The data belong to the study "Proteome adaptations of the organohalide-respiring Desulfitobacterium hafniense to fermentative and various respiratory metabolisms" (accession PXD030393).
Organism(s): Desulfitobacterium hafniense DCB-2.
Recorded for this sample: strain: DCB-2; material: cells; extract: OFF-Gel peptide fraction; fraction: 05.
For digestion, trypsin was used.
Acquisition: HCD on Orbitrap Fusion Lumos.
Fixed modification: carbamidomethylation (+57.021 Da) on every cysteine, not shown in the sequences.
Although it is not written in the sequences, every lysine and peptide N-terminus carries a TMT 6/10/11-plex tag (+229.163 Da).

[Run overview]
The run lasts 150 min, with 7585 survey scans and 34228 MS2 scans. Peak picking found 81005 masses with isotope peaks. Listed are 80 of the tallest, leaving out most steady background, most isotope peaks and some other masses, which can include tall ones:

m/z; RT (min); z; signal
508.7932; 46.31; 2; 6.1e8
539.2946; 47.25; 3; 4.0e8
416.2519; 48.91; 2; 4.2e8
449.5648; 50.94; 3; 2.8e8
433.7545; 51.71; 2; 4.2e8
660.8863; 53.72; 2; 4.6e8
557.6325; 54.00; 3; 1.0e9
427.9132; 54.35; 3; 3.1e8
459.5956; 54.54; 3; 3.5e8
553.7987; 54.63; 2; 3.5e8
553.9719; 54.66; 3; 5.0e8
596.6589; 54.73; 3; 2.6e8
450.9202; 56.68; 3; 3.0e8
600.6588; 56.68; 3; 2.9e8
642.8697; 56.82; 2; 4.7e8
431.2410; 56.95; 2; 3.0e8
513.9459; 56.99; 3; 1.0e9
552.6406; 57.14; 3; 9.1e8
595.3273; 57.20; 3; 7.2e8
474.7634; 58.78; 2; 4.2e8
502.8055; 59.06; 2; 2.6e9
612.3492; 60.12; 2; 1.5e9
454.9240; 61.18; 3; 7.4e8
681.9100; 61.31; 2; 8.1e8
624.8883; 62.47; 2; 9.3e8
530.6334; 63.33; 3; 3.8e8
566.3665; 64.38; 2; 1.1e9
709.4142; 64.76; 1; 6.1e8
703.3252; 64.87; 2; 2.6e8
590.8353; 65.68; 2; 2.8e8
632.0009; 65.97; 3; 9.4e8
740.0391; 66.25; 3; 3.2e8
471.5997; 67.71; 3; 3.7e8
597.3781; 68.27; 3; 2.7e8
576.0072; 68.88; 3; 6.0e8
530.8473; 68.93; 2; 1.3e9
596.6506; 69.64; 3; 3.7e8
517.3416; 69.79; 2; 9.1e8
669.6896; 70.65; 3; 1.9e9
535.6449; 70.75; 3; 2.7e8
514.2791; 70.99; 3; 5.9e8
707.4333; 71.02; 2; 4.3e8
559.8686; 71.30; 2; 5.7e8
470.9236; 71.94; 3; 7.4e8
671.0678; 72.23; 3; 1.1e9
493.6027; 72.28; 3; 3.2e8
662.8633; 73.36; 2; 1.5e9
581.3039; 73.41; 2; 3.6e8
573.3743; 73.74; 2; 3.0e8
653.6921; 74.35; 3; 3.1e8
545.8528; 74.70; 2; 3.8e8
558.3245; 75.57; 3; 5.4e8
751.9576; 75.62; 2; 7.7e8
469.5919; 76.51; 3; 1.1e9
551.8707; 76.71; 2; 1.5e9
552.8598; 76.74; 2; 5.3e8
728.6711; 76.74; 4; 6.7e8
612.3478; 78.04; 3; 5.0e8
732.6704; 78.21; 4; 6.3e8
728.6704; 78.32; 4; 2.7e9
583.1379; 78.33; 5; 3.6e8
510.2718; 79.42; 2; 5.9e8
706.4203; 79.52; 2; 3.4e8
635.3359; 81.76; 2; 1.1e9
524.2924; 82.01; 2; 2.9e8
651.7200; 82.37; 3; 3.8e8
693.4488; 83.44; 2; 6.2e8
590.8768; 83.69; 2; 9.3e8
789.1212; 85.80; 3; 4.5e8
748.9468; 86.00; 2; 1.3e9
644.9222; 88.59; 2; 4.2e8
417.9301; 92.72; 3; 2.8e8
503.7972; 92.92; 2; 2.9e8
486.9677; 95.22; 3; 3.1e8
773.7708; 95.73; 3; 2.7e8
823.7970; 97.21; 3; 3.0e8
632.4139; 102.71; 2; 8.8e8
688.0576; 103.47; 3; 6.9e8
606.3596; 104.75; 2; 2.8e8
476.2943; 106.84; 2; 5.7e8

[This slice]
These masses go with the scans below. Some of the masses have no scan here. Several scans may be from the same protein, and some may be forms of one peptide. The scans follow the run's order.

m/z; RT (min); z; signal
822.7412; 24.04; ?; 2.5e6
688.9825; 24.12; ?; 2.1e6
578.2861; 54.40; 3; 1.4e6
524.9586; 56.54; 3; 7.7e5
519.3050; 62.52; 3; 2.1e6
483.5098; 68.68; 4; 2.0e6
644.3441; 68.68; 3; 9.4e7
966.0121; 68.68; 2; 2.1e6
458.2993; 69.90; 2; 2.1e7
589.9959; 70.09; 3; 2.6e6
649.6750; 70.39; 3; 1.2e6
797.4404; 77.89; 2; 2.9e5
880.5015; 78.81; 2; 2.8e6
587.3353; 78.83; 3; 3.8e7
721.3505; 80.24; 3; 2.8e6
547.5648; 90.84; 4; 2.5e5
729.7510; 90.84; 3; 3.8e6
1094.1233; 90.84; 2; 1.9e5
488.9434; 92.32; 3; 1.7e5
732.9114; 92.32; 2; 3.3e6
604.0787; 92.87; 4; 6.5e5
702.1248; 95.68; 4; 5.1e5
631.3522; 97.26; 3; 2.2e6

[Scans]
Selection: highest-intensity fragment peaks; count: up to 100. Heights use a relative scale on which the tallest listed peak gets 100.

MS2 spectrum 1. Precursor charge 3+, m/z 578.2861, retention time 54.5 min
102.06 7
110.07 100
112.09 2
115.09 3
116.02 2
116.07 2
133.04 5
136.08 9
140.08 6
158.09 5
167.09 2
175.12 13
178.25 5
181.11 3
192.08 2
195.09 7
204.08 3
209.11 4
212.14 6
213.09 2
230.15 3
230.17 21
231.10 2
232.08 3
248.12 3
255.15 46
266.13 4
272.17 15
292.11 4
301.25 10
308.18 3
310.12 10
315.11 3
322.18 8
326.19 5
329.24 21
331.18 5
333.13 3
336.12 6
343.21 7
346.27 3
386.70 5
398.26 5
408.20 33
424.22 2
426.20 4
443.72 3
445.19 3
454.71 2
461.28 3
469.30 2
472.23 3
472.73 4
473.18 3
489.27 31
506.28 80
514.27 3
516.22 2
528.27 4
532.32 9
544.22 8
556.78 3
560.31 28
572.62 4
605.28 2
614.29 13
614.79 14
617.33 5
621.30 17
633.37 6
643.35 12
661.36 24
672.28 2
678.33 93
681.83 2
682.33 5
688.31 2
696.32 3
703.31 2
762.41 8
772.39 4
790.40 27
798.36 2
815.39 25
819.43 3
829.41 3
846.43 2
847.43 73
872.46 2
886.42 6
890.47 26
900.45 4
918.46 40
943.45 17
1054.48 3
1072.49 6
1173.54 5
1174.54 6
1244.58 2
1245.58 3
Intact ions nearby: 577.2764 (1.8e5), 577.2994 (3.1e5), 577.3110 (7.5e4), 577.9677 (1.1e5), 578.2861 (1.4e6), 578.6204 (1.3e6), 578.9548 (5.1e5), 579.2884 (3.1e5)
Assigned peaks:
immonium E: 102.06
immonium H: 110.07
immonium R-NH3: 112.09
immonium C(cam): 133.04
immonium Y: 136.08
y(1)-NH3: 158.09
int(HG-CO): 167.09
y(1): 175.12
int(AH-CO): 181.11
int(HG): 195.09
int(CA-CO): 204.08
int(AH): 209.11
int(TE-H2O): 213.09
cleaved tag: 230.17
int(TE): 231.10
int(CA): 232.08
y(2)-NH3: 255.15
int(GAH): 266.13
y(2): 272.17
a(1): 301.25
int(HGD): 310.12
int(CAT-H2O): 315.11
y(3)-NH3: 326.19
b(1): 329.24
int(CAT): 333.13
int(GDY): 336.12
y(3): 343.21
y(7)^2: 408.20
y(8)^2: 443.72
a(2): 461.28
y(9)^2: 472.23
int(HGDY): 473.18
b(2): 489.27
y(4): 506.28
b(8)^2: 528.27
a(3): 532.32
b(9)^2: 556.78
b(3): 560.31
precursor-NH3^3: 572.62
b(10)-H2O^2: 605.28
b(10)^2: 614.29
b(10)^2 M+1: 614.79
y(5): 621.30
a(4): 633.37
b(4)-H2O: 643.35
b(4): 661.36
y(6): 678.33
a(5): 762.41
b(5)-H2O: 772.39
b(5): 790.40
y(7)-NH3: 798.36
y(7): 815.39
a(6): 819.43
b(6)-H2O: 829.41
b(6): 847.43
y(8): 886.42
a(7): 890.47
b(7)-H2O: 900.45
b(7): 918.46
y(9): 943.45
y(10)-H2O: 1054.48
y(10): 1072.49
y(11): 1173.54
y(11) M+1: 1174.54
y(12): 1244.58
y(12) M+1: 1245.58
Possible sequences:
- VCATEGAHGDYAPR | very high, 99%

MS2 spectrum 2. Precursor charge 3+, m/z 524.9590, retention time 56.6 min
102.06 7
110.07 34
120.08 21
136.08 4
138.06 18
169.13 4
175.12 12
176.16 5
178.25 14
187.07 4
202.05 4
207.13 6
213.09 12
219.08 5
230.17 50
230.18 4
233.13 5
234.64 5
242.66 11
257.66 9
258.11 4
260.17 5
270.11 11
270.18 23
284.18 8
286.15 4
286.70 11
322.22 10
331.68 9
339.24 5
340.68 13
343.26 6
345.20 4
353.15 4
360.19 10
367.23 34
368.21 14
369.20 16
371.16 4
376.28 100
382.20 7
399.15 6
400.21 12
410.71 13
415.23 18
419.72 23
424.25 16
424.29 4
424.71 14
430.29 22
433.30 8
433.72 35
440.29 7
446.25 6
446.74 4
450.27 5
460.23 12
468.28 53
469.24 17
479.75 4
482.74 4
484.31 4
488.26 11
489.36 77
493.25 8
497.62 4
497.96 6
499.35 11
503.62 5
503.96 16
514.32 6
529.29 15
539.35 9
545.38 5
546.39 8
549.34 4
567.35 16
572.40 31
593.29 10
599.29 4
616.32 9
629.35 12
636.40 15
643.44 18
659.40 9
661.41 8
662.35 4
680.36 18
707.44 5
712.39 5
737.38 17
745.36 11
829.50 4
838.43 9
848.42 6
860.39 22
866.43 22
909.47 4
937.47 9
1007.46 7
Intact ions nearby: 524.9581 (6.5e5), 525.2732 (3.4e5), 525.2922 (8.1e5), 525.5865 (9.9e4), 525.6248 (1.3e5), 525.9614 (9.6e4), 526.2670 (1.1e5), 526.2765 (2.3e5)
Assigned peaks:
immonium H: 110.07
int(GQ[+0.9840]): 187.07
int(PD): 213.09
int(AM[+15.9949]): 219.08
cleaved tag: 230.17
b(2)^2: 234.64
int(GQ[+0.9840]A): 258.11
int(PDG): 270.11
b(4)-H2O^2: 331.68
a(1): 339.24
b(4)^2: 340.68
b(5)-H2O^2: 360.19
b(1): 367.23
b(5)^2: 369.20
int(TPDG): 371.16
y(1): 376.28
int(PDGQ[+0.9840]): 399.15
b(6)-H2O^2: 424.71
b(6)^2: 433.72
a(2): 440.29
b(2)-H2O: 450.27
b(7)-H2O^2: 460.23
b(2): 468.28
b(7)^2: 469.24
y(2): 489.36
precursor-CH4SO^3: 503.62
y(3)-CH4SO: 572.40
b(9)^2: 599.29
y(3): 636.40
y(4)-CH4SO: 643.44
b(4)-H2O: 662.35
b(4): 680.36
y(4): 707.44
b(5): 737.38
y(6)-CH4SO: 829.50
a(6): 838.43
b(6)-H2O: 848.42
b(6): 866.43
a(7): 909.47
b(7): 937.47
Possible sequences:
- HTPDGQ[+0.9840]AM[+15.9949]LK | very high, 99%

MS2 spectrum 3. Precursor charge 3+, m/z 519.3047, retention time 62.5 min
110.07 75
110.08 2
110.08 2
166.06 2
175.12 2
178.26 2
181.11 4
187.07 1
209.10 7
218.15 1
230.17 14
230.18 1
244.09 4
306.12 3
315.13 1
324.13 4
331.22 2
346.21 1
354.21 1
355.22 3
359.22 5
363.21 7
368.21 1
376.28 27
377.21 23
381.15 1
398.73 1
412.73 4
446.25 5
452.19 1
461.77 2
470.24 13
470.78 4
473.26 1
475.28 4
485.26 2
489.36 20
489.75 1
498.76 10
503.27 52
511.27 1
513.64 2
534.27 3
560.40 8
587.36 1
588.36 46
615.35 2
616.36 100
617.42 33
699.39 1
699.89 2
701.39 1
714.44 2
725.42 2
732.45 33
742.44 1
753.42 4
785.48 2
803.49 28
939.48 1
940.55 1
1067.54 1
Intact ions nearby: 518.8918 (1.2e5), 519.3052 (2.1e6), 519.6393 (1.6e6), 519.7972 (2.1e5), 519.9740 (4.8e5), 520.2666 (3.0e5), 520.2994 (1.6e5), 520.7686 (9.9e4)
Assigned peaks:
immonium H: 110.07
int(HA-CO): 181.11
int(AD): 187.07
int(HA): 209.10
cleaved tag: 230.17
int(ADG): 244.09
int(ADGA): 315.13
int(HAD): 324.13
a(1): 331.22
b(1): 359.22
b(5)-H2O^2: 368.21
y(1): 376.28
b(5)^2: 377.21
int(HADG): 381.15
b(6)^2: 412.73
b(2): 446.25
y(7)-H2O^2: 461.77
b(7)^2: 470.24
y(7)^2: 470.78
a(3): 475.28
b(3)-H2O: 485.26
y(2): 489.36
b(8)-H2O^2: 489.75
b(8)^2: 498.76
b(3): 503.27
b(9)^2: 534.27
y(3): 560.40
a(4): 588.36
b(4): 616.36
y(4): 617.42
y(5)-H2O: 714.44
a(5): 725.42
y(5): 732.45
b(5): 753.42
y(6)-H2O: 785.48
y(6): 803.49
b(7): 939.48
y(7): 940.55
b(9): 1067.54
Possible sequences:
- ESGIHADGALK | very high, 99%

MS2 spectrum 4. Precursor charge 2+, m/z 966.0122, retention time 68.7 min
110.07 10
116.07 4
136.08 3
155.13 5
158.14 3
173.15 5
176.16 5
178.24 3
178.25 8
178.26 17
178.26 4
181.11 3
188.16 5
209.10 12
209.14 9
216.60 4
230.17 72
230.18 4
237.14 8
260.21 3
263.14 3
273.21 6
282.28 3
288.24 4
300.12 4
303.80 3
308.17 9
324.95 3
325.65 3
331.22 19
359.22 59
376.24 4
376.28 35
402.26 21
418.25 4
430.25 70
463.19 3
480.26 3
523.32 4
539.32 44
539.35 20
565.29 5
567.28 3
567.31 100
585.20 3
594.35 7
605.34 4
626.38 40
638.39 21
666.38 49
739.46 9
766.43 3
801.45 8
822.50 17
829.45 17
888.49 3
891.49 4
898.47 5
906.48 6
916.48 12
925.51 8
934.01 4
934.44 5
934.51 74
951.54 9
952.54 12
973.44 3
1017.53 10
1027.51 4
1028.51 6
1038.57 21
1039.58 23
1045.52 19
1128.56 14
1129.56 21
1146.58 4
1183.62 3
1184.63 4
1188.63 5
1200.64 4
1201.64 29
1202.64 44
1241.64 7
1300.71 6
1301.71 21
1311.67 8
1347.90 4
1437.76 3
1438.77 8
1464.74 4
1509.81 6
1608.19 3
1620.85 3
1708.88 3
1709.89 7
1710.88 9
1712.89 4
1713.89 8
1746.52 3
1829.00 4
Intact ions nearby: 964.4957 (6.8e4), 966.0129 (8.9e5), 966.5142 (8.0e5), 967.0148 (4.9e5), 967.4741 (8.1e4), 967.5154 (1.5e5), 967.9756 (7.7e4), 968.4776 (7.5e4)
Assigned peaks:
immonium H: 110.07
immonium Y: 136.08
int(AH-CO): 181.11
int(AH): 209.10
int(HV-CO): 209.14
cleaved tag: 230.17
int(HV): 237.14
int(VY): 263.14
int(AHV): 308.17
a(1): 331.22
b(1): 359.22
y(1): 376.28
a(2): 402.26
b(2): 430.25
a(3): 539.32
y(2): 539.35
b(3): 567.31
y(3): 626.38
a(4): 638.39
b(4): 666.38
y(4): 739.46
a(5): 801.45
y(5)-CH4SO: 822.50
b(5): 829.45
a(6): 888.49
b(6)-H2O: 898.47
b(6): 916.48
precursor-CH4SO^2: 934.01
y(6)-CH4SO: 951.54
a(7): 1017.53
b(7)-H2O: 1027.51
y(7)-CH4SO: 1038.57
y(7)-CH4SO M+1: 1039.58
b(7): 1045.52
b(8)-CH4SO: 1128.56
y(8)-CH4SO: 1201.64
b(9)-CH4SO: 1241.64
y(9)-CH4SO: 1300.71
Possible sequences:
- EAHVYSEM[+15.9949]ISYK | very high, 99%

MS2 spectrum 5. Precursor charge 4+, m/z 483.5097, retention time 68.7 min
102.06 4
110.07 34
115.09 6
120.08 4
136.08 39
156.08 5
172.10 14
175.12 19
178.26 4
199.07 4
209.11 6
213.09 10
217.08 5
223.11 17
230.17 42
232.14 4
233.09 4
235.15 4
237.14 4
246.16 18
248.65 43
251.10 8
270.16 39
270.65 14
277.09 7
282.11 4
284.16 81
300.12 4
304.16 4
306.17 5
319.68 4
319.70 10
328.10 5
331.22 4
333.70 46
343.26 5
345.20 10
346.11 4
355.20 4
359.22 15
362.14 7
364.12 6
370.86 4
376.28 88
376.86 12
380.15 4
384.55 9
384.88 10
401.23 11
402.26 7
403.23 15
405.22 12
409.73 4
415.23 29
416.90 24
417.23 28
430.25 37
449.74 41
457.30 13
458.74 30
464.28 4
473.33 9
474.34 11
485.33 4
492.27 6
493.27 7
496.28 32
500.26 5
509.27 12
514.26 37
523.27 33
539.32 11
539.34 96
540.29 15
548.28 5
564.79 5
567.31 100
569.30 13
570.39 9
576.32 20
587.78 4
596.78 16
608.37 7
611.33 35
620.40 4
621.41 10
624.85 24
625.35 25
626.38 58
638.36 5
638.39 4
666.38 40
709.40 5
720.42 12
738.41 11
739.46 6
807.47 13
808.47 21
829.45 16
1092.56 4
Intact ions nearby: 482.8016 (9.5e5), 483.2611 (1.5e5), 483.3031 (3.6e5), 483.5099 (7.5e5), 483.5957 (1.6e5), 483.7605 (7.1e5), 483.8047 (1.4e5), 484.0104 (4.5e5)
Same neutral mass as scan 4, in a different charge state and at about the same time. Shared peaks include that scan's b(2), b(3), b(4), b(5), y(1), y(2), y(3) and y(4).
Assigned peaks:
immonium E: 102.06
immonium H: 110.07
immonium Y: 136.08
int(SE-H2O): 199.07
int(AH): 209.11
int(SE): 217.08
int(YS-CO): 223.11
cleaved tag: 230.17
int(YS-H2O): 233.09
int(HV): 237.14
int(YS): 251.10
int(EM[+15.9949]): 277.09
b(3)^2: 284.16
a(1): 331.22
b(4)^2: 333.70
int(SEM[+15.9949]-H2O): 346.11
b(1): 359.22
int(YSE-H2O): 362.14
int(SEM[+15.9949]): 364.12
y(1): 376.28
int(YSE): 380.15
a(2): 402.26
b(5)^2: 415.23
b(2): 430.25
b(6)-H2O^2: 449.74
b(6)^2: 458.74
b(7)-H2O^2: 514.26
b(7)^2: 523.27
a(3): 539.32
y(2): 539.34
b(3): 567.31
b(8)-H2O^2: 587.78
b(8)^2: 596.78
y(3)-H2O: 608.37
y(3): 626.38
a(4): 638.39
b(4): 666.38
y(4): 739.46
b(5): 829.45
Possible sequences:
- EAHVYSEM[+15.9949]ISYK | very high, 99%

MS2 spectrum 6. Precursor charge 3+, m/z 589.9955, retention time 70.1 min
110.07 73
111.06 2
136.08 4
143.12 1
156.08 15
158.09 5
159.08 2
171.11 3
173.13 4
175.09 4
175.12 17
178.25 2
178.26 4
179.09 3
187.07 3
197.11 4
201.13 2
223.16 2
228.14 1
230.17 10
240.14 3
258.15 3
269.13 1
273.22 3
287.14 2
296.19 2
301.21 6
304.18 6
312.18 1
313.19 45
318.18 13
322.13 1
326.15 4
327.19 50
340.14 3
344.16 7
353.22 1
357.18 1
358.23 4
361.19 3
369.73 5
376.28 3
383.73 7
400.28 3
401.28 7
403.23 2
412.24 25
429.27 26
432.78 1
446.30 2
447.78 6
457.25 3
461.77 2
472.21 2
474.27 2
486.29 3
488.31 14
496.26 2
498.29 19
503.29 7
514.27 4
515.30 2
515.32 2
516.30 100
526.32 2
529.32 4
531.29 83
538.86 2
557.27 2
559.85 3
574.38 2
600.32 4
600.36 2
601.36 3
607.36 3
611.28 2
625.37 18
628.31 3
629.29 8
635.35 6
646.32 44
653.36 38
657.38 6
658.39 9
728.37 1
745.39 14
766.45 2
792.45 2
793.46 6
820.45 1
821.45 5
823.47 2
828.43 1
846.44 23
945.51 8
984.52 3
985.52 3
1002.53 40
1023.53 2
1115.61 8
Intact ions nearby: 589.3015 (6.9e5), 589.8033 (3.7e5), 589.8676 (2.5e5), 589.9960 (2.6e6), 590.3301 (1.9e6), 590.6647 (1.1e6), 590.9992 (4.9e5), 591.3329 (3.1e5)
Assigned peaks:
immonium H: 110.07
int(IG-CO): 143.12
y(1)-NH3: 158.09
int(AS): 159.08
int(IG): 171.11
int(VT-CO): 173.13
y(1): 175.12
int(GE): 187.07
int(VT): 201.13
int(GLG): 228.14
cleaved tag: 230.17
int(GVT-H2O): 240.14
int(GVT): 258.15
a(1): 273.22
y(2)-NH3: 287.14
b(1): 301.21
b(5)-H2O^2: 318.18
b(5)^2: 327.19
y(3)-NH3: 344.16
int(GLGE): 357.18
b(2): 358.23
y(3): 361.19
b(6)^2: 383.73
a(3): 401.28
b(7)-H2O^2: 403.23
b(7)^2: 412.24
b(3): 429.27
y(4)-NH3: 457.25
b(8)^2: 461.77
y(4): 474.27
a(4): 488.31
b(4)-H2O: 498.29
b(9)-H2O^2: 503.29
y(5)-NH3: 514.27
b(4): 516.30
y(5): 531.29
a(5): 625.37
y(6)-H2O: 628.31
y(6)-NH3: 629.29
b(5)-H2O: 635.35
y(6): 646.32
b(5): 653.36
y(7)-NH3: 728.37
y(7): 745.39
b(6): 766.45
b(7): 823.47
y(8)-H2O: 828.43
y(8): 846.44
y(9): 945.51
y(10)-H2O: 984.52
y(10)-H2O M+1: 985.52
y(10): 1002.53
y(11): 1115.61
Possible sequences:
- AGASHIGVTVN[+0.9840]GLGER | very high, 99%

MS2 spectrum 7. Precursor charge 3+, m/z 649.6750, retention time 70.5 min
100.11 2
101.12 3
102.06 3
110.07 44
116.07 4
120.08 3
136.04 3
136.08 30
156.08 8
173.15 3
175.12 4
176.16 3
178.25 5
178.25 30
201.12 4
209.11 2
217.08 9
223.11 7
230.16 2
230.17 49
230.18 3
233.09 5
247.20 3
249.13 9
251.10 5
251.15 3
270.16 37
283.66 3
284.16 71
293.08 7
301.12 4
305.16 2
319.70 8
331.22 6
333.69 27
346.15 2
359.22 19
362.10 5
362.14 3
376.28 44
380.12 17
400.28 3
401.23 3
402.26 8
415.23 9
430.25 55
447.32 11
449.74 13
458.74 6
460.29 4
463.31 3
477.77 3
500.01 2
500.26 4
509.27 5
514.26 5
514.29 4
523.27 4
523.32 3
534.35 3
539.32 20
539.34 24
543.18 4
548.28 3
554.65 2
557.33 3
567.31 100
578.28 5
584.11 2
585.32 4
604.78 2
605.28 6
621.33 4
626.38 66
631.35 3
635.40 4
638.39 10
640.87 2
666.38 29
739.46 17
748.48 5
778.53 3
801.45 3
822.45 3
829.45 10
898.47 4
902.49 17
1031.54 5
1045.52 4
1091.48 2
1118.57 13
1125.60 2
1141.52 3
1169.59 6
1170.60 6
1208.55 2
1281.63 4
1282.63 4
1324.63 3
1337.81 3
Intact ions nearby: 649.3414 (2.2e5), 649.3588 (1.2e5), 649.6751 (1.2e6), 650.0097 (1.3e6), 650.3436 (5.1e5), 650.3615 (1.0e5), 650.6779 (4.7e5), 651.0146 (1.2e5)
Relative to scan 4, this peptide measures about 15.99 Da heavier. The peaks in common include scan 4's b(3), b(4), b(5), b(7), y(1), y(2), y(3) and y(4).
Assigned peaks:
immonium E: 102.06
immonium H: 110.07
immonium Y: 136.08
int(IS): 201.12
int(AH): 209.11
int(SE): 217.08
int(YS-CO): 223.11
cleaved tag: 230.17
int(YS-H2O): 233.09
int(YS): 251.10
b(3)^2: 284.16
int(EM[+31.9898]): 293.08
a(1): 331.22
b(4)^2: 333.69
b(1): 359.22
int(SEM[+31.9898]-H2O): 362.10
y(1): 376.28
int(SEM[+31.9898]): 380.12
a(2): 402.26
b(5)^2: 415.23
b(2): 430.25
b(6)-H2O^2: 449.74
b(6)^2: 458.74
b(7)-H2O^2: 514.26
b(7)^2: 523.27
a(3): 539.32
y(2): 539.34
int(YSEM[+31.9898]): 543.18
b(3): 567.31
b(8)^2: 604.78
y(3): 626.38
a(4): 638.39
b(4): 666.38
y(4): 739.46
a(5): 801.45
b(5): 829.45
b(6)-H2O: 898.47
y(5): 902.49
y(6): 1031.54
b(7): 1045.52
y(7): 1118.57
b(8): 1208.55
y(8): 1281.63
y(8) M+1: 1282.63
Possible sequences:
- EAHVYSEM[+31.9898]ISYK | high, 90%

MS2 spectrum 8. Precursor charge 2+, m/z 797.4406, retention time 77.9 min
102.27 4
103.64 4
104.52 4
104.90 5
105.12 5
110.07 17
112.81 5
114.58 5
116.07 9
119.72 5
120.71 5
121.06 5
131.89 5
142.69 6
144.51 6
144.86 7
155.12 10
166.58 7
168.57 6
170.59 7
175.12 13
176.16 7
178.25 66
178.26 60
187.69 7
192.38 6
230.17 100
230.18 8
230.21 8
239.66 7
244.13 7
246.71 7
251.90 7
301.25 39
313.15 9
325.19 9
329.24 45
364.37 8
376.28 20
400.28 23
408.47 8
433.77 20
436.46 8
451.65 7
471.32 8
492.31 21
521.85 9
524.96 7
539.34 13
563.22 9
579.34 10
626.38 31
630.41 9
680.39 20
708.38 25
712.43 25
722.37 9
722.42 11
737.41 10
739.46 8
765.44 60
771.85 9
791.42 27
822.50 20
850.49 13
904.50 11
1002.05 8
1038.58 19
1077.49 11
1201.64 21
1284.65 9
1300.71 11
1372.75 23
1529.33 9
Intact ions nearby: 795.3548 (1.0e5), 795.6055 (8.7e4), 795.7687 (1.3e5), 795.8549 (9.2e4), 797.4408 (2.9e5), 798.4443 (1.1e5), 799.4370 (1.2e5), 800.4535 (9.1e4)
Against scan 5, this peptide measures about 337.14 Da lighter. Recurring here: scan 5's y(1), y(2), y(3) and y(4). Shifted by that mass: that scan's b(4) to 329.24 (b(1) here), b(5) to 492.31 (b(2) here).
Assigned peaks:
cleaved tag: 230.17
a(1): 301.25
b(1): 329.24
y(1): 376.28
b(2): 492.31
y(2): 539.34
b(3): 579.34
y(3): 626.38
a(4): 680.39
b(4): 708.38
y(4): 739.46
precursor-CH4SO^2: 765.44
b(5)-CH4SO: 791.42
y(5)-CH4SO: 822.50
b(6)-CH4SO: 904.50
y(7)-CH4SO: 1038.58
y(8)-CH4SO: 1201.64
Possible sequences:
- VYSEM[+15.9949]ISYK | very high, 99%

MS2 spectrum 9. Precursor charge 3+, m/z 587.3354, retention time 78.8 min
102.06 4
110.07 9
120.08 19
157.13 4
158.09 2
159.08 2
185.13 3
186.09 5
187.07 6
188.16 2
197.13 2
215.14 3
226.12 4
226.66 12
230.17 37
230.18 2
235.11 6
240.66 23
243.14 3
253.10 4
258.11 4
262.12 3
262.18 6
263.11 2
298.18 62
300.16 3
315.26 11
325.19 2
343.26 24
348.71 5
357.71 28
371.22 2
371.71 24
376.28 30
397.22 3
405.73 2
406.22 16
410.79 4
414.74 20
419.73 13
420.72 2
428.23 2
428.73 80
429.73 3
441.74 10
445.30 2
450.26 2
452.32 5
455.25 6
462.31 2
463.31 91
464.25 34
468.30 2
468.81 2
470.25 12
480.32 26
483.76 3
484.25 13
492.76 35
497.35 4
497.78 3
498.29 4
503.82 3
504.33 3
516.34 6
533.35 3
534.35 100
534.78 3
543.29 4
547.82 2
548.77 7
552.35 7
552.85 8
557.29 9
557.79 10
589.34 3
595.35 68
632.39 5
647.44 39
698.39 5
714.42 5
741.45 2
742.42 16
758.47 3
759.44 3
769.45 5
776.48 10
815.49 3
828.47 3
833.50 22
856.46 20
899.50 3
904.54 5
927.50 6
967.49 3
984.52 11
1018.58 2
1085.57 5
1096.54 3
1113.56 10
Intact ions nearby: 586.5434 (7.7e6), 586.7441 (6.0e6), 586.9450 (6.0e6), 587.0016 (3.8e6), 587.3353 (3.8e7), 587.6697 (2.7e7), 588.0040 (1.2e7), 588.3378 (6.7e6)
Assigned peaks:
immonium E: 102.06
immonium H: 110.07
immonium F: 120.08
int(LA-CO): 157.13
int(NA-CO): 158.09
int(AS): 159.08
int(LA): 185.13
int(NA): 186.09
int(GE): 187.07
int(EL-CO): 215.14
cleaved tag: 230.17
int(DF-CO): 235.11
b(2)^2: 240.66
int(EL): 243.14
int(HD): 253.10
int(AGE): 258.11
int(FN): 262.12
int(DF): 263.11
b(3)^2: 298.18
int(GEL): 300.16
a(1): 315.26
b(1): 343.26
b(4)^2: 371.71
y(1): 376.28
b(5)-H2O^2: 419.73
b(5)^2: 428.73
y(2)-H2O: 445.30
a(2): 452.32
b(6)-H2O^2: 455.25
b(2)-H2O: 462.31
y(2): 463.31
b(6)^2: 464.25
b(2): 480.32
b(7)-H2O^2: 483.76
b(7)-NH3^2: 484.25
b(7)^2: 492.76
y(3)-H2O: 516.34
y(3): 534.35
b(8)-NH3^2: 548.77
b(8)^2: 557.29
b(8)^2 M+1: 557.79
b(3): 595.35
y(4): 647.44
a(4): 714.42
b(4): 742.42
y(5)-H2O: 758.47
y(5): 776.48
y(6)-H2O: 815.49
a(5): 828.47
y(6): 833.50
b(5): 856.46
a(6): 899.50
y(7): 904.54
b(6): 927.50
b(7)-NH3: 967.49
b(7): 984.52
y(8): 1018.58
a(8): 1085.57
b(8)-NH3: 1096.54
b(8): 1113.56
Possible sequences:
- IHDFNAGELASK | very high, 99%

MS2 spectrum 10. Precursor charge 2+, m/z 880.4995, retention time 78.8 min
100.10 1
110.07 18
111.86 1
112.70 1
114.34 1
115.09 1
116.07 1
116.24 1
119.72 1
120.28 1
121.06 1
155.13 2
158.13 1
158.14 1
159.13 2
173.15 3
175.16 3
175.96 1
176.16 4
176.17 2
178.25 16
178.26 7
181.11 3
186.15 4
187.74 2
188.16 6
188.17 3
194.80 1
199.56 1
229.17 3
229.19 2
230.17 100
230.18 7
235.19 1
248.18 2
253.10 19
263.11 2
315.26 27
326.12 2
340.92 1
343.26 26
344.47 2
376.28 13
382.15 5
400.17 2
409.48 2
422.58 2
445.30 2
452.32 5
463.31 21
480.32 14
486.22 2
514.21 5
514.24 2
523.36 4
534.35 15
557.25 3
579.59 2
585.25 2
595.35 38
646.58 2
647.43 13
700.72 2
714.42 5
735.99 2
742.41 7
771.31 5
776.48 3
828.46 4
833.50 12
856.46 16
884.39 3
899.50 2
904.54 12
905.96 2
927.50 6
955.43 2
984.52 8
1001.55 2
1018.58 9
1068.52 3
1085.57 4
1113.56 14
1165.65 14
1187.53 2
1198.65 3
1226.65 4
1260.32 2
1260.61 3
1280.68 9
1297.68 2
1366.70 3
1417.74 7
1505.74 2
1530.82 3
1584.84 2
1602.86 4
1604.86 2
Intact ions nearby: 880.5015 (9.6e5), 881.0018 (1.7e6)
Same neutral mass as scan 9, at another charge and at about the same time. The peaks in common include that scan's y(1), y(2), y(3), y(4), y(5), y(6), y(7) and y(8).
Assigned peaks:
immonium H: 110.07
cleaved tag: 230.17
int(HD): 253.10
int(DF): 263.11
a(1): 315.26
b(1): 343.26
y(1): 376.28
int(HDF): 400.17
y(2)-H2O: 445.30
a(2): 452.32
y(2): 463.31
b(2): 480.32
int(HDFN): 514.21
y(3): 534.35
b(3): 595.35
y(4): 647.43
a(4): 714.42
b(4): 742.41
y(5): 776.48
a(5): 828.46
y(6): 833.50
b(5): 856.46
a(6): 899.50
y(7): 904.54
b(6): 927.50
b(7): 984.52
y(8)-NH3: 1001.55
y(8): 1018.58
a(8): 1085.57
b(8): 1113.56
y(9): 1165.65
a(9): 1198.65
b(9): 1226.65
y(10): 1280.68
b(10): 1297.68
b(11)-H2O: 1366.70
y(11): 1417.74
Possible sequences:
- IHDFNAGELASK | very high, 99%

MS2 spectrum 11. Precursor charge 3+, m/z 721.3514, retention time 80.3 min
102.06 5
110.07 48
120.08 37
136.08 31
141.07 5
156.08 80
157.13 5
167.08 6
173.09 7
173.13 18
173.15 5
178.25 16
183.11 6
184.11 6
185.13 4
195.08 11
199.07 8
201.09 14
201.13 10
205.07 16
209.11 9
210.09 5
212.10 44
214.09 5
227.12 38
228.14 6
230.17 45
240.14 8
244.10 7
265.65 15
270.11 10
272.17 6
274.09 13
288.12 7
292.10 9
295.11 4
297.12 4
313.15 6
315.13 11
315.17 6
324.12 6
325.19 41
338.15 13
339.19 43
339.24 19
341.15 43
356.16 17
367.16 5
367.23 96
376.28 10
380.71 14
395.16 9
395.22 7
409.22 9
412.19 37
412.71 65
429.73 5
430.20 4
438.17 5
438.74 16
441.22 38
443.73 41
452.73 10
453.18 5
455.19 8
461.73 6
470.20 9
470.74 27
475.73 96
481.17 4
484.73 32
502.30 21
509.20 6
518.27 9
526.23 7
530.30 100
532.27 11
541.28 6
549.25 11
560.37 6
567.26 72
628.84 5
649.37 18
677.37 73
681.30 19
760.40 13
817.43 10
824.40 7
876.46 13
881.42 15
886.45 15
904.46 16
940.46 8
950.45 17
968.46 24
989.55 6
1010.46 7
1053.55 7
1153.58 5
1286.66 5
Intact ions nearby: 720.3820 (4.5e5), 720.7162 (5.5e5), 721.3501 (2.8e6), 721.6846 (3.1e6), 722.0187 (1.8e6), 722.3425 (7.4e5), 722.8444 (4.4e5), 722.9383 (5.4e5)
Assigned peaks:
immonium E: 102.06
immonium H: 110.07
immonium F: 120.08
immonium Y: 136.08
y(1): 156.08
int(LA-CO): 157.13
int(AE-CO): 173.09
int(SL-CO): 173.13
int(SL-H2O): 183.11
int(NP-CO): 184.11
int(LA): 185.13
int(AE): 201.09
int(SL): 201.13
int(M[+15.9949]G): 205.07
y(2)-H2O: 209.11
int(NP): 212.10
y(2): 227.12
int(LN): 228.14
cleaved tag: 230.17
int(NE): 244.10
b(2)^2: 265.65
int(AES-H2O): 270.11
int(M[+15.9949]GS-H2O): 274.09
int(AES): 288.12
int(M[+15.9949]GS): 292.10
int(FM[+15.9949]): 295.11
int(NEA-H2O): 297.12
int(NEA): 315.13
int(SLN): 315.17
int(LNP): 325.19
y(3)-H2O: 338.15
b(3)^2: 339.19
a(1): 339.24
int(PNE): 341.15
y(3): 356.16
b(1): 367.23
int(PNEA): 412.19
b(4)^2: 412.71
b(5)^2: 441.22
y(4)-NH3: 453.18
int(NPNE): 455.19
y(4): 470.20
b(6)-H2O^2: 475.73
b(6)^2: 484.73
a(2): 502.30
b(2): 530.30
b(7)-H2O^2: 532.27
b(7)^2: 541.28
y(5)-H2O: 549.25
y(5): 567.26
a(3): 649.37
b(3): 677.37
y(6): 681.30
b(4)-CH4SO: 760.40
b(5)-CH4SO: 817.43
b(4): 824.40
b(5): 881.42
b(6)-CH4SO: 904.46
a(6): 940.46
b(6)-H2O: 950.45
b(6): 968.46
y(9): 1010.46
Possible sequences:
- HYFM[+15.9949]GSLAESLNPNEAH | very high, 99%

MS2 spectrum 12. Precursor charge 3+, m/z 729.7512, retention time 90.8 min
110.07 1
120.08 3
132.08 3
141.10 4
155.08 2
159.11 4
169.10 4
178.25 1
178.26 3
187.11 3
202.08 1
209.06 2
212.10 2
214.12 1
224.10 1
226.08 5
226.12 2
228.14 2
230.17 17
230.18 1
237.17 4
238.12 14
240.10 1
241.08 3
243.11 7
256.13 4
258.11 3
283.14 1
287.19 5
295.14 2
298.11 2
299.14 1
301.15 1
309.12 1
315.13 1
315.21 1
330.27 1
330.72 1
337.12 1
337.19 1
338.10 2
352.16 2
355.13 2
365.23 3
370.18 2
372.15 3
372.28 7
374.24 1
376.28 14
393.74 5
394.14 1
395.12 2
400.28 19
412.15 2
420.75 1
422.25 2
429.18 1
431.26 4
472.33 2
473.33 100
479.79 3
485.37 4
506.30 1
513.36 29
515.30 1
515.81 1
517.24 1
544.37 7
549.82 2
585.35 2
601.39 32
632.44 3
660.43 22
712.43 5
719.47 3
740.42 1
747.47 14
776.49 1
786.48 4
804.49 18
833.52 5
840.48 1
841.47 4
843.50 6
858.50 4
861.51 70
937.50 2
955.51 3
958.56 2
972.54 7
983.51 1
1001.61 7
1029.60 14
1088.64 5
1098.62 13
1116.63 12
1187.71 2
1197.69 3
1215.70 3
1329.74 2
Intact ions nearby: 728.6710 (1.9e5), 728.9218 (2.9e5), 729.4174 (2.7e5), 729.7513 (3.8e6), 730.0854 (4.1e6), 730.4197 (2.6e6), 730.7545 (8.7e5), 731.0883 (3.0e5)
Assigned peaks:
immonium F: 120.08
int(PA-CO): 141.10
int(GP): 155.08
int(SV-CO): 159.11
int(PA): 169.10
int(SV): 187.11
int(SGG): 202.08
int(GGP): 212.10
int(VN): 214.12
int(GPA): 226.12
cleaved tag: 230.17
y(2)^2: 237.17
int(PAS-H2O): 238.12
int(QE-H2O): 240.10
int(NQ): 243.11
int(PAS): 256.13
int(QE): 258.11
int(GGPA): 283.14
b(1): 287.19
int(SGGP): 299.14
int(SVN): 301.15
int(QEG): 315.13
int(NQE): 372.15
a(2): 372.28
y(1): 376.28
b(2): 400.28
y(6)-H2O^2: 420.75
int(NQEG): 429.18
y(2): 473.33
a(3): 485.37
b(3): 513.36
y(3): 544.37
y(4): 601.39
a(4): 632.44
b(4): 660.43
y(5)-H2O: 712.43
a(5): 719.47
b(5): 747.47
a(6): 776.49
b(6)-H2O: 786.48
b(6): 804.49
a(7): 833.52
y(6)-H2O: 840.48
y(6)-NH3: 841.47
b(7)-H2O: 843.50
y(6): 858.50
b(7): 861.51
y(7)-NH3: 955.51
b(8): 958.56
y(7): 972.54
a(9): 1001.61
b(9): 1029.60
a(10): 1088.64
b(10)-H2O: 1098.62
b(10): 1116.63
a(11): 1187.71
b(11)-H2O: 1197.69
b(11): 1215.70
b(12): 1329.74
Possible sequences:
- GIIFSGGPASVNQEGAPK | very high, 99%

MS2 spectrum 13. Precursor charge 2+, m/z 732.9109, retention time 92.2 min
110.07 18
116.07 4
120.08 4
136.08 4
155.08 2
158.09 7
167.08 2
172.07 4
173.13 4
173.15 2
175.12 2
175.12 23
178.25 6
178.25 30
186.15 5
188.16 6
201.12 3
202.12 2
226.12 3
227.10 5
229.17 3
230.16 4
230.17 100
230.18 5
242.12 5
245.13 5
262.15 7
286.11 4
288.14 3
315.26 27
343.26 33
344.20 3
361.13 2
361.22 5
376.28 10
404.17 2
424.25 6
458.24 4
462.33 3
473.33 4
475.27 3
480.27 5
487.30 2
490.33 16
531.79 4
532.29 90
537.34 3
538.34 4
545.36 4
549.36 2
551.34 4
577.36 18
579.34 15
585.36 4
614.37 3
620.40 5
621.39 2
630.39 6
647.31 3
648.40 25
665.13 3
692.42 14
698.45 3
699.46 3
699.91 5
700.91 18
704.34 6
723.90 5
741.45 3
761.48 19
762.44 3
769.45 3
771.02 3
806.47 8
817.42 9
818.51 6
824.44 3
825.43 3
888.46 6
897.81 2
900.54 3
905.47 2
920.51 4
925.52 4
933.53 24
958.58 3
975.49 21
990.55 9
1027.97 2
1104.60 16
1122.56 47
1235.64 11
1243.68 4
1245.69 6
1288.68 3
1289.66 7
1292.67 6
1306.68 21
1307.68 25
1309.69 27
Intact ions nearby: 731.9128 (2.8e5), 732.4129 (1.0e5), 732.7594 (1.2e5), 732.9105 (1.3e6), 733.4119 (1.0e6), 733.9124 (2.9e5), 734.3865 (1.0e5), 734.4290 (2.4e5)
Assigned peaks:
immonium F: 120.08
y(1)-NH3: 158.09
int(GN): 172.07
y(1): 175.12
cleaved tag: 230.17
y(2)-NH3: 245.13
y(2): 262.15
a(1): 315.26
b(1): 343.26
y(3)-NH3: 344.20
y(3): 361.22
y(4)-NH3: 458.24
a(2): 462.33
y(4): 475.27
b(2): 490.33
y(5): 532.29
a(3): 549.36
b(3): 577.36
a(4): 620.40
b(4)-H2O: 630.39
y(6): 647.31
b(4): 648.40
y(7): 704.34
precursor-H2O^2: 723.90
b(5): 761.48
y(8): 817.42
b(6): 818.51
y(9): 888.46
b(7): 933.53
y(10): 975.49
b(8): 990.55
b(9): 1104.60
y(11): 1122.56
Possible sequences:
- IFSALGN[+0.9840]GNVSR | very high, 99%

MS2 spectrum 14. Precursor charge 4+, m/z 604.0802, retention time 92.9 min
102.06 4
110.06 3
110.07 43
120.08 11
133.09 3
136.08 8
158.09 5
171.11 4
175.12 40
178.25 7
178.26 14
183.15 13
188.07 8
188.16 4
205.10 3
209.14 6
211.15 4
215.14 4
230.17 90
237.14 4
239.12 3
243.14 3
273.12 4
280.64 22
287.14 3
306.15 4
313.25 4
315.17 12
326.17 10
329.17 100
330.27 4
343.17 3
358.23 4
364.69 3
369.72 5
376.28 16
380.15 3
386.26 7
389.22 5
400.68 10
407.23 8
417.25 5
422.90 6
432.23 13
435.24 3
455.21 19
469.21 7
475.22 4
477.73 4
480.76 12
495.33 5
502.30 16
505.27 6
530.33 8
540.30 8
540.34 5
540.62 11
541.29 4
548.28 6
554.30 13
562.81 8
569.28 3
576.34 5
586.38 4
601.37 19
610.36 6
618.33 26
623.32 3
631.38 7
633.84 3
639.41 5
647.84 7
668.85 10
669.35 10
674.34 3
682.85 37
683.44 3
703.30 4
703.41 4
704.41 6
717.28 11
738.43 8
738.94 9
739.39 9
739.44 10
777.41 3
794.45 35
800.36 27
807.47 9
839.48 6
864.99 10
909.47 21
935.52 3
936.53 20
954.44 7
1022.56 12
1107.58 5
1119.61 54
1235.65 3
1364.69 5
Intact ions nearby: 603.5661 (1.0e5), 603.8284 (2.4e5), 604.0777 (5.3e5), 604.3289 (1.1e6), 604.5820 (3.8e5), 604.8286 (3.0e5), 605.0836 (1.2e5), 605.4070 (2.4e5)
Assigned peaks:
immonium E: 102.06
immonium H: 110.07
immonium F: 120.08
y(1)-NH3: 158.09
y(1): 175.12
cleaved tag: 230.17
y(2)-NH3: 273.12
y(6)^2: 369.72
y(3): 389.22
b(5)^2: 407.23
int(PTHV): 435.24
b(6)^2: 480.76
y(4): 502.30
b(7)^2: 554.30
y(5): 601.37
b(8)^2: 618.33
b(9)-NH3^2: 674.34
b(9)^2: 682.85
y(6): 738.43
b(10)^2: 739.39
y(7): 839.48
y(8): 936.53
b(7): 1107.58
b(8): 1235.65
b(9): 1364.69
Possible sequences:
- NRPSEFFQEIPTHVLVDR | very high, 99%

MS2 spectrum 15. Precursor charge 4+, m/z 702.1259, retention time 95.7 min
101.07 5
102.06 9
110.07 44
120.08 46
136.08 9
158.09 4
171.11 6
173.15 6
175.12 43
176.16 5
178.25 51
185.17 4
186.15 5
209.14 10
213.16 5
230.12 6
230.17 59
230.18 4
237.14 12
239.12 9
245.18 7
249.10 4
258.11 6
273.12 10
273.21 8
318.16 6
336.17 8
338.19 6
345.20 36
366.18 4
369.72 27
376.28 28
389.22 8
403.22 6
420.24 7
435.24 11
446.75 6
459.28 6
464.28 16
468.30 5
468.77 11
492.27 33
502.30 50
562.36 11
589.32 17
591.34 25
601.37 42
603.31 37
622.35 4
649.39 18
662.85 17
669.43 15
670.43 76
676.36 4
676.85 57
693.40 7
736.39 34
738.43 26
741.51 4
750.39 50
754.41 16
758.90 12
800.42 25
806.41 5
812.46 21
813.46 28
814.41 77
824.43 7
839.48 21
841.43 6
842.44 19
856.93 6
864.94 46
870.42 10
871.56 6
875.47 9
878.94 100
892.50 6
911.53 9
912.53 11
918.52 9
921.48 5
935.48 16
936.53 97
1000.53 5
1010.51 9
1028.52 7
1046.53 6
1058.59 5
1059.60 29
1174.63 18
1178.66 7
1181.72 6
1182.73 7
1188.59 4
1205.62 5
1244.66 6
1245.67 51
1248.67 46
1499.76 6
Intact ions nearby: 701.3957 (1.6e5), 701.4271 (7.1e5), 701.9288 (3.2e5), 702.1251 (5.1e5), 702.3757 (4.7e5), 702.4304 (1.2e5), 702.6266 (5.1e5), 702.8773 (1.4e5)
Compared with scan 14, this peptide measures about 392.18 Da heavier. The peaks in common include scan 14's y(1), y(3), y(4), y(5), y(6), y(6)^2, y(7) and y(8). Moved by the same mass, divided by the ion's charge: that scan's b(5)^2 to 603.31 (b(8)^2 here), b(6)^2 to 676.85 (b(9)^2 here), b(7) to 1499.76 (b(10) here), b(7)^2 to 750.39 (b(10)^2 here), b(8)^2 to 814.41 (b(11)^2 here).
Assigned peaks:
immonium Q: 101.07
immonium E: 102.06
immonium H: 110.07
immonium F: 120.08
immonium Y: 136.08
y(1)-NH3: 158.09
y(1): 175.12
int(VL-CO): 185.17
int(HV-CO): 209.14
int(VL): 213.16
int(QE-CO): 230.12
cleaved tag: 230.17
int(HV): 237.14
int(TH): 239.12
int(QE): 258.11
y(2)-NH3: 273.12
int(PTH-H2O): 318.16
int(PTH): 336.17
int(THV): 338.19
y(6)^2: 369.72
y(3): 389.22
y(7)^2: 420.24
int(PTHV): 435.24
b(5)^2: 446.75
b(2): 459.28
y(8)^2: 468.77
y(4): 502.30
y(5): 601.37
b(8)^2: 603.31
b(3): 622.35
b(9)^2: 676.85
b(4): 736.39
y(6): 738.43
b(10)^2: 750.39
b(11)^2: 814.41
y(7): 839.48
b(12)-NH3^2: 870.42
b(5)-NH3: 875.47
b(12)^2: 878.94
b(5): 892.50
y(8)-H2O: 918.52
b(13)^2: 935.48
y(8): 936.53
y(10): 1178.66
b(8)-NH3: 1188.59
b(8): 1205.62
b(10): 1499.76
Possible sequences:
- TQYNRPSEFFQEIPTHVLVDR | very high, 99%
Probable co-eluting peptide: DFVYSWK [z=2] - y(1) 376.28, b(2) 492.27, y(2) 562.36, b(3) 591.34, y(3) 649.39, b(4) 754.41, y(4) 812.46, b(5) 841.43, y(5) 911.53, y(6) 1058.59

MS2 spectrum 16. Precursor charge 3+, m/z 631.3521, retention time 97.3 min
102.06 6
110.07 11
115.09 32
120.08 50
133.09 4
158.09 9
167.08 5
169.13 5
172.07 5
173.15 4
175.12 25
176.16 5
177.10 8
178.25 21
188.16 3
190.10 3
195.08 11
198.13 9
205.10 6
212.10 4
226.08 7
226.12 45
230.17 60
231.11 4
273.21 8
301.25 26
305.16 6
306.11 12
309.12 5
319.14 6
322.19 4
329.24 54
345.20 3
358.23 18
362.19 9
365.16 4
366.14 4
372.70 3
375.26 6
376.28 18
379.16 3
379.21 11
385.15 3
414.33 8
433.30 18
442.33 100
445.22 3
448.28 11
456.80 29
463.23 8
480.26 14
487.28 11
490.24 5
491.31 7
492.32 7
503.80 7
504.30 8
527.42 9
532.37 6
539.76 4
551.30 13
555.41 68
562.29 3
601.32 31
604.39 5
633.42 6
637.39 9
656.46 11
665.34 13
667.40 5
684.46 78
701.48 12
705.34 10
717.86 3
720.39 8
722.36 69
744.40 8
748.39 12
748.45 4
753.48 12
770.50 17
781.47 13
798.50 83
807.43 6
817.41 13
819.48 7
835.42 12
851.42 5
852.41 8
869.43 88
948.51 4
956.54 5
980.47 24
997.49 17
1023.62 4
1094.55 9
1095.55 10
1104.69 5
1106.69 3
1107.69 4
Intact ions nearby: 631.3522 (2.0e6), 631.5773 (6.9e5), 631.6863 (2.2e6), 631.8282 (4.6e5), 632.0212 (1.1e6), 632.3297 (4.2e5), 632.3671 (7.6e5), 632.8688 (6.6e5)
Assigned peaks:
immonium E: 102.06
immonium F: 120.08
y(1)-NH3: 158.09
int(GN): 172.07
y(1): 175.12
int(FG-CO): 177.10
int(PQ-CO): 198.13
int(FG): 205.10
int(NP): 212.10
int(PQ): 226.12
cleaved tag: 230.17
a(1): 301.25
y(2)-NH3: 305.16
int(FGN): 319.14
y(2): 322.19
b(1): 329.24
y(3)-NH3: 362.19
y(3): 379.21
a(2): 414.33
b(2): 442.33
y(4)-NH3: 463.23
y(4): 480.26
y(9)-H2O^2: 490.24
a(3): 527.42
y(5): 551.30
b(3): 555.41
a(4): 656.46
y(6): 665.34
b(4): 684.46
y(7)-NH3: 705.34
y(7): 722.36
a(5): 770.50
b(5)-NH3: 781.47
b(5): 798.50
y(8)-H2O: 851.42
y(8)-NH3: 852.41
y(8): 869.43
y(9)-NH3: 980.47
y(9): 997.49
b(7): 1023.62
y(10): 1094.55
y(10) M+1: 1095.55
Possible sequences:
- VLIENPQFGNATGFR | very high, 99%

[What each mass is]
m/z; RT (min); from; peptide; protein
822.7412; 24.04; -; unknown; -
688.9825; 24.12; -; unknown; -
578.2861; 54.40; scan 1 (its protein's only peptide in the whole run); VCATEGAHGDYAPR; glk (rests on one peptide)
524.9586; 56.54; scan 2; HTPDGQ[+0.9840]AM[+15.9949]LK; guaA
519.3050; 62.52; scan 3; ESGIHADGALK; Homocitrate synthase (B8FP49)
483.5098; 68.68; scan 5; EAHVYSEM[+15.9949]ISYK; guaA
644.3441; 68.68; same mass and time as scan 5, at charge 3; EAHVYSEM[+15.9949]ISYK; guaA
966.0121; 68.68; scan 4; EAHVYSEM[+15.9949]ISYK; guaA
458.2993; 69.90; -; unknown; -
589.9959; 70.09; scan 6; AGASHIGVTVN[+0.9840]GLGER; Homocitrate synthase (B8FP49)
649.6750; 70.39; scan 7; EAHVYSEM[+31.9898]ISYK; guaA
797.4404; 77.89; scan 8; VYSEM[+15.9949]ISYK; guaA
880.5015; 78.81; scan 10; IHDFNAGELASK; Radical SAM domain protein (B8FTU4)
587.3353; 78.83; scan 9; IHDFNAGELASK; Radical SAM domain protein (B8FTU4)
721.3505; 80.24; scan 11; HYFM[+15.9949]GSLAESLNPNEAH; Uncharacterized protein (B8G2E8)
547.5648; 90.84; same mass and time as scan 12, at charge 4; GIIFSGGPASVNQEGAPK; guaA
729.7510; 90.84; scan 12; GIIFSGGPASVNQEGAPK; guaA
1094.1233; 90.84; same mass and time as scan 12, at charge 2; GIIFSGGPASVNQEGAPK; guaA
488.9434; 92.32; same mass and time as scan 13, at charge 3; IFSALGN[+0.9840]GNVSR; Uncharacterized protein (B8G2E8)
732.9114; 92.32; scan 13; IFSALGN[+0.9840]GNVSR; Uncharacterized protein (B8G2E8)
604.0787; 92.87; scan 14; NRPSEFFQEIPTHVLVDR; ATP-dependent DNA helicase (B8FP41)
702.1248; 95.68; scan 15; TQYNRPSEFFQEIPTHVLVDR; ATP-dependent DNA helicase (B8FP41)
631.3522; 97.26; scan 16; VLIENPQFGNATGFR; Uncharacterized protein (B8G2E8)

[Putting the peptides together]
- Scans 2, 4, 5, 7, 8 and 12: 4 peptides of GMP synthase [glutamine-hydrolyzing] (guaA, B8FNW7). These scans cover residues 25-36, 49-66 and 174-183 of its 510 residues.
- Scans 3 and 6: 2 peptides of Homocitrate synthase (Dhaf_1522, B8FP49). These scans cover residues 213-228 and 286-296 of its 387 residues.
- Scans 11, 13 and 16: 3 peptides of Uncharacterized protein (Dhaf_3280, B8G2E8). These scans cover residues 40-51, 76-92 and 337-351 of its 369 residues.
- Scans 14 and 15: 2 peptides of ATP-dependent DNA helicase (Dhaf_1514, B8FP41). These scans cover residues 636-656 of its 755 residues.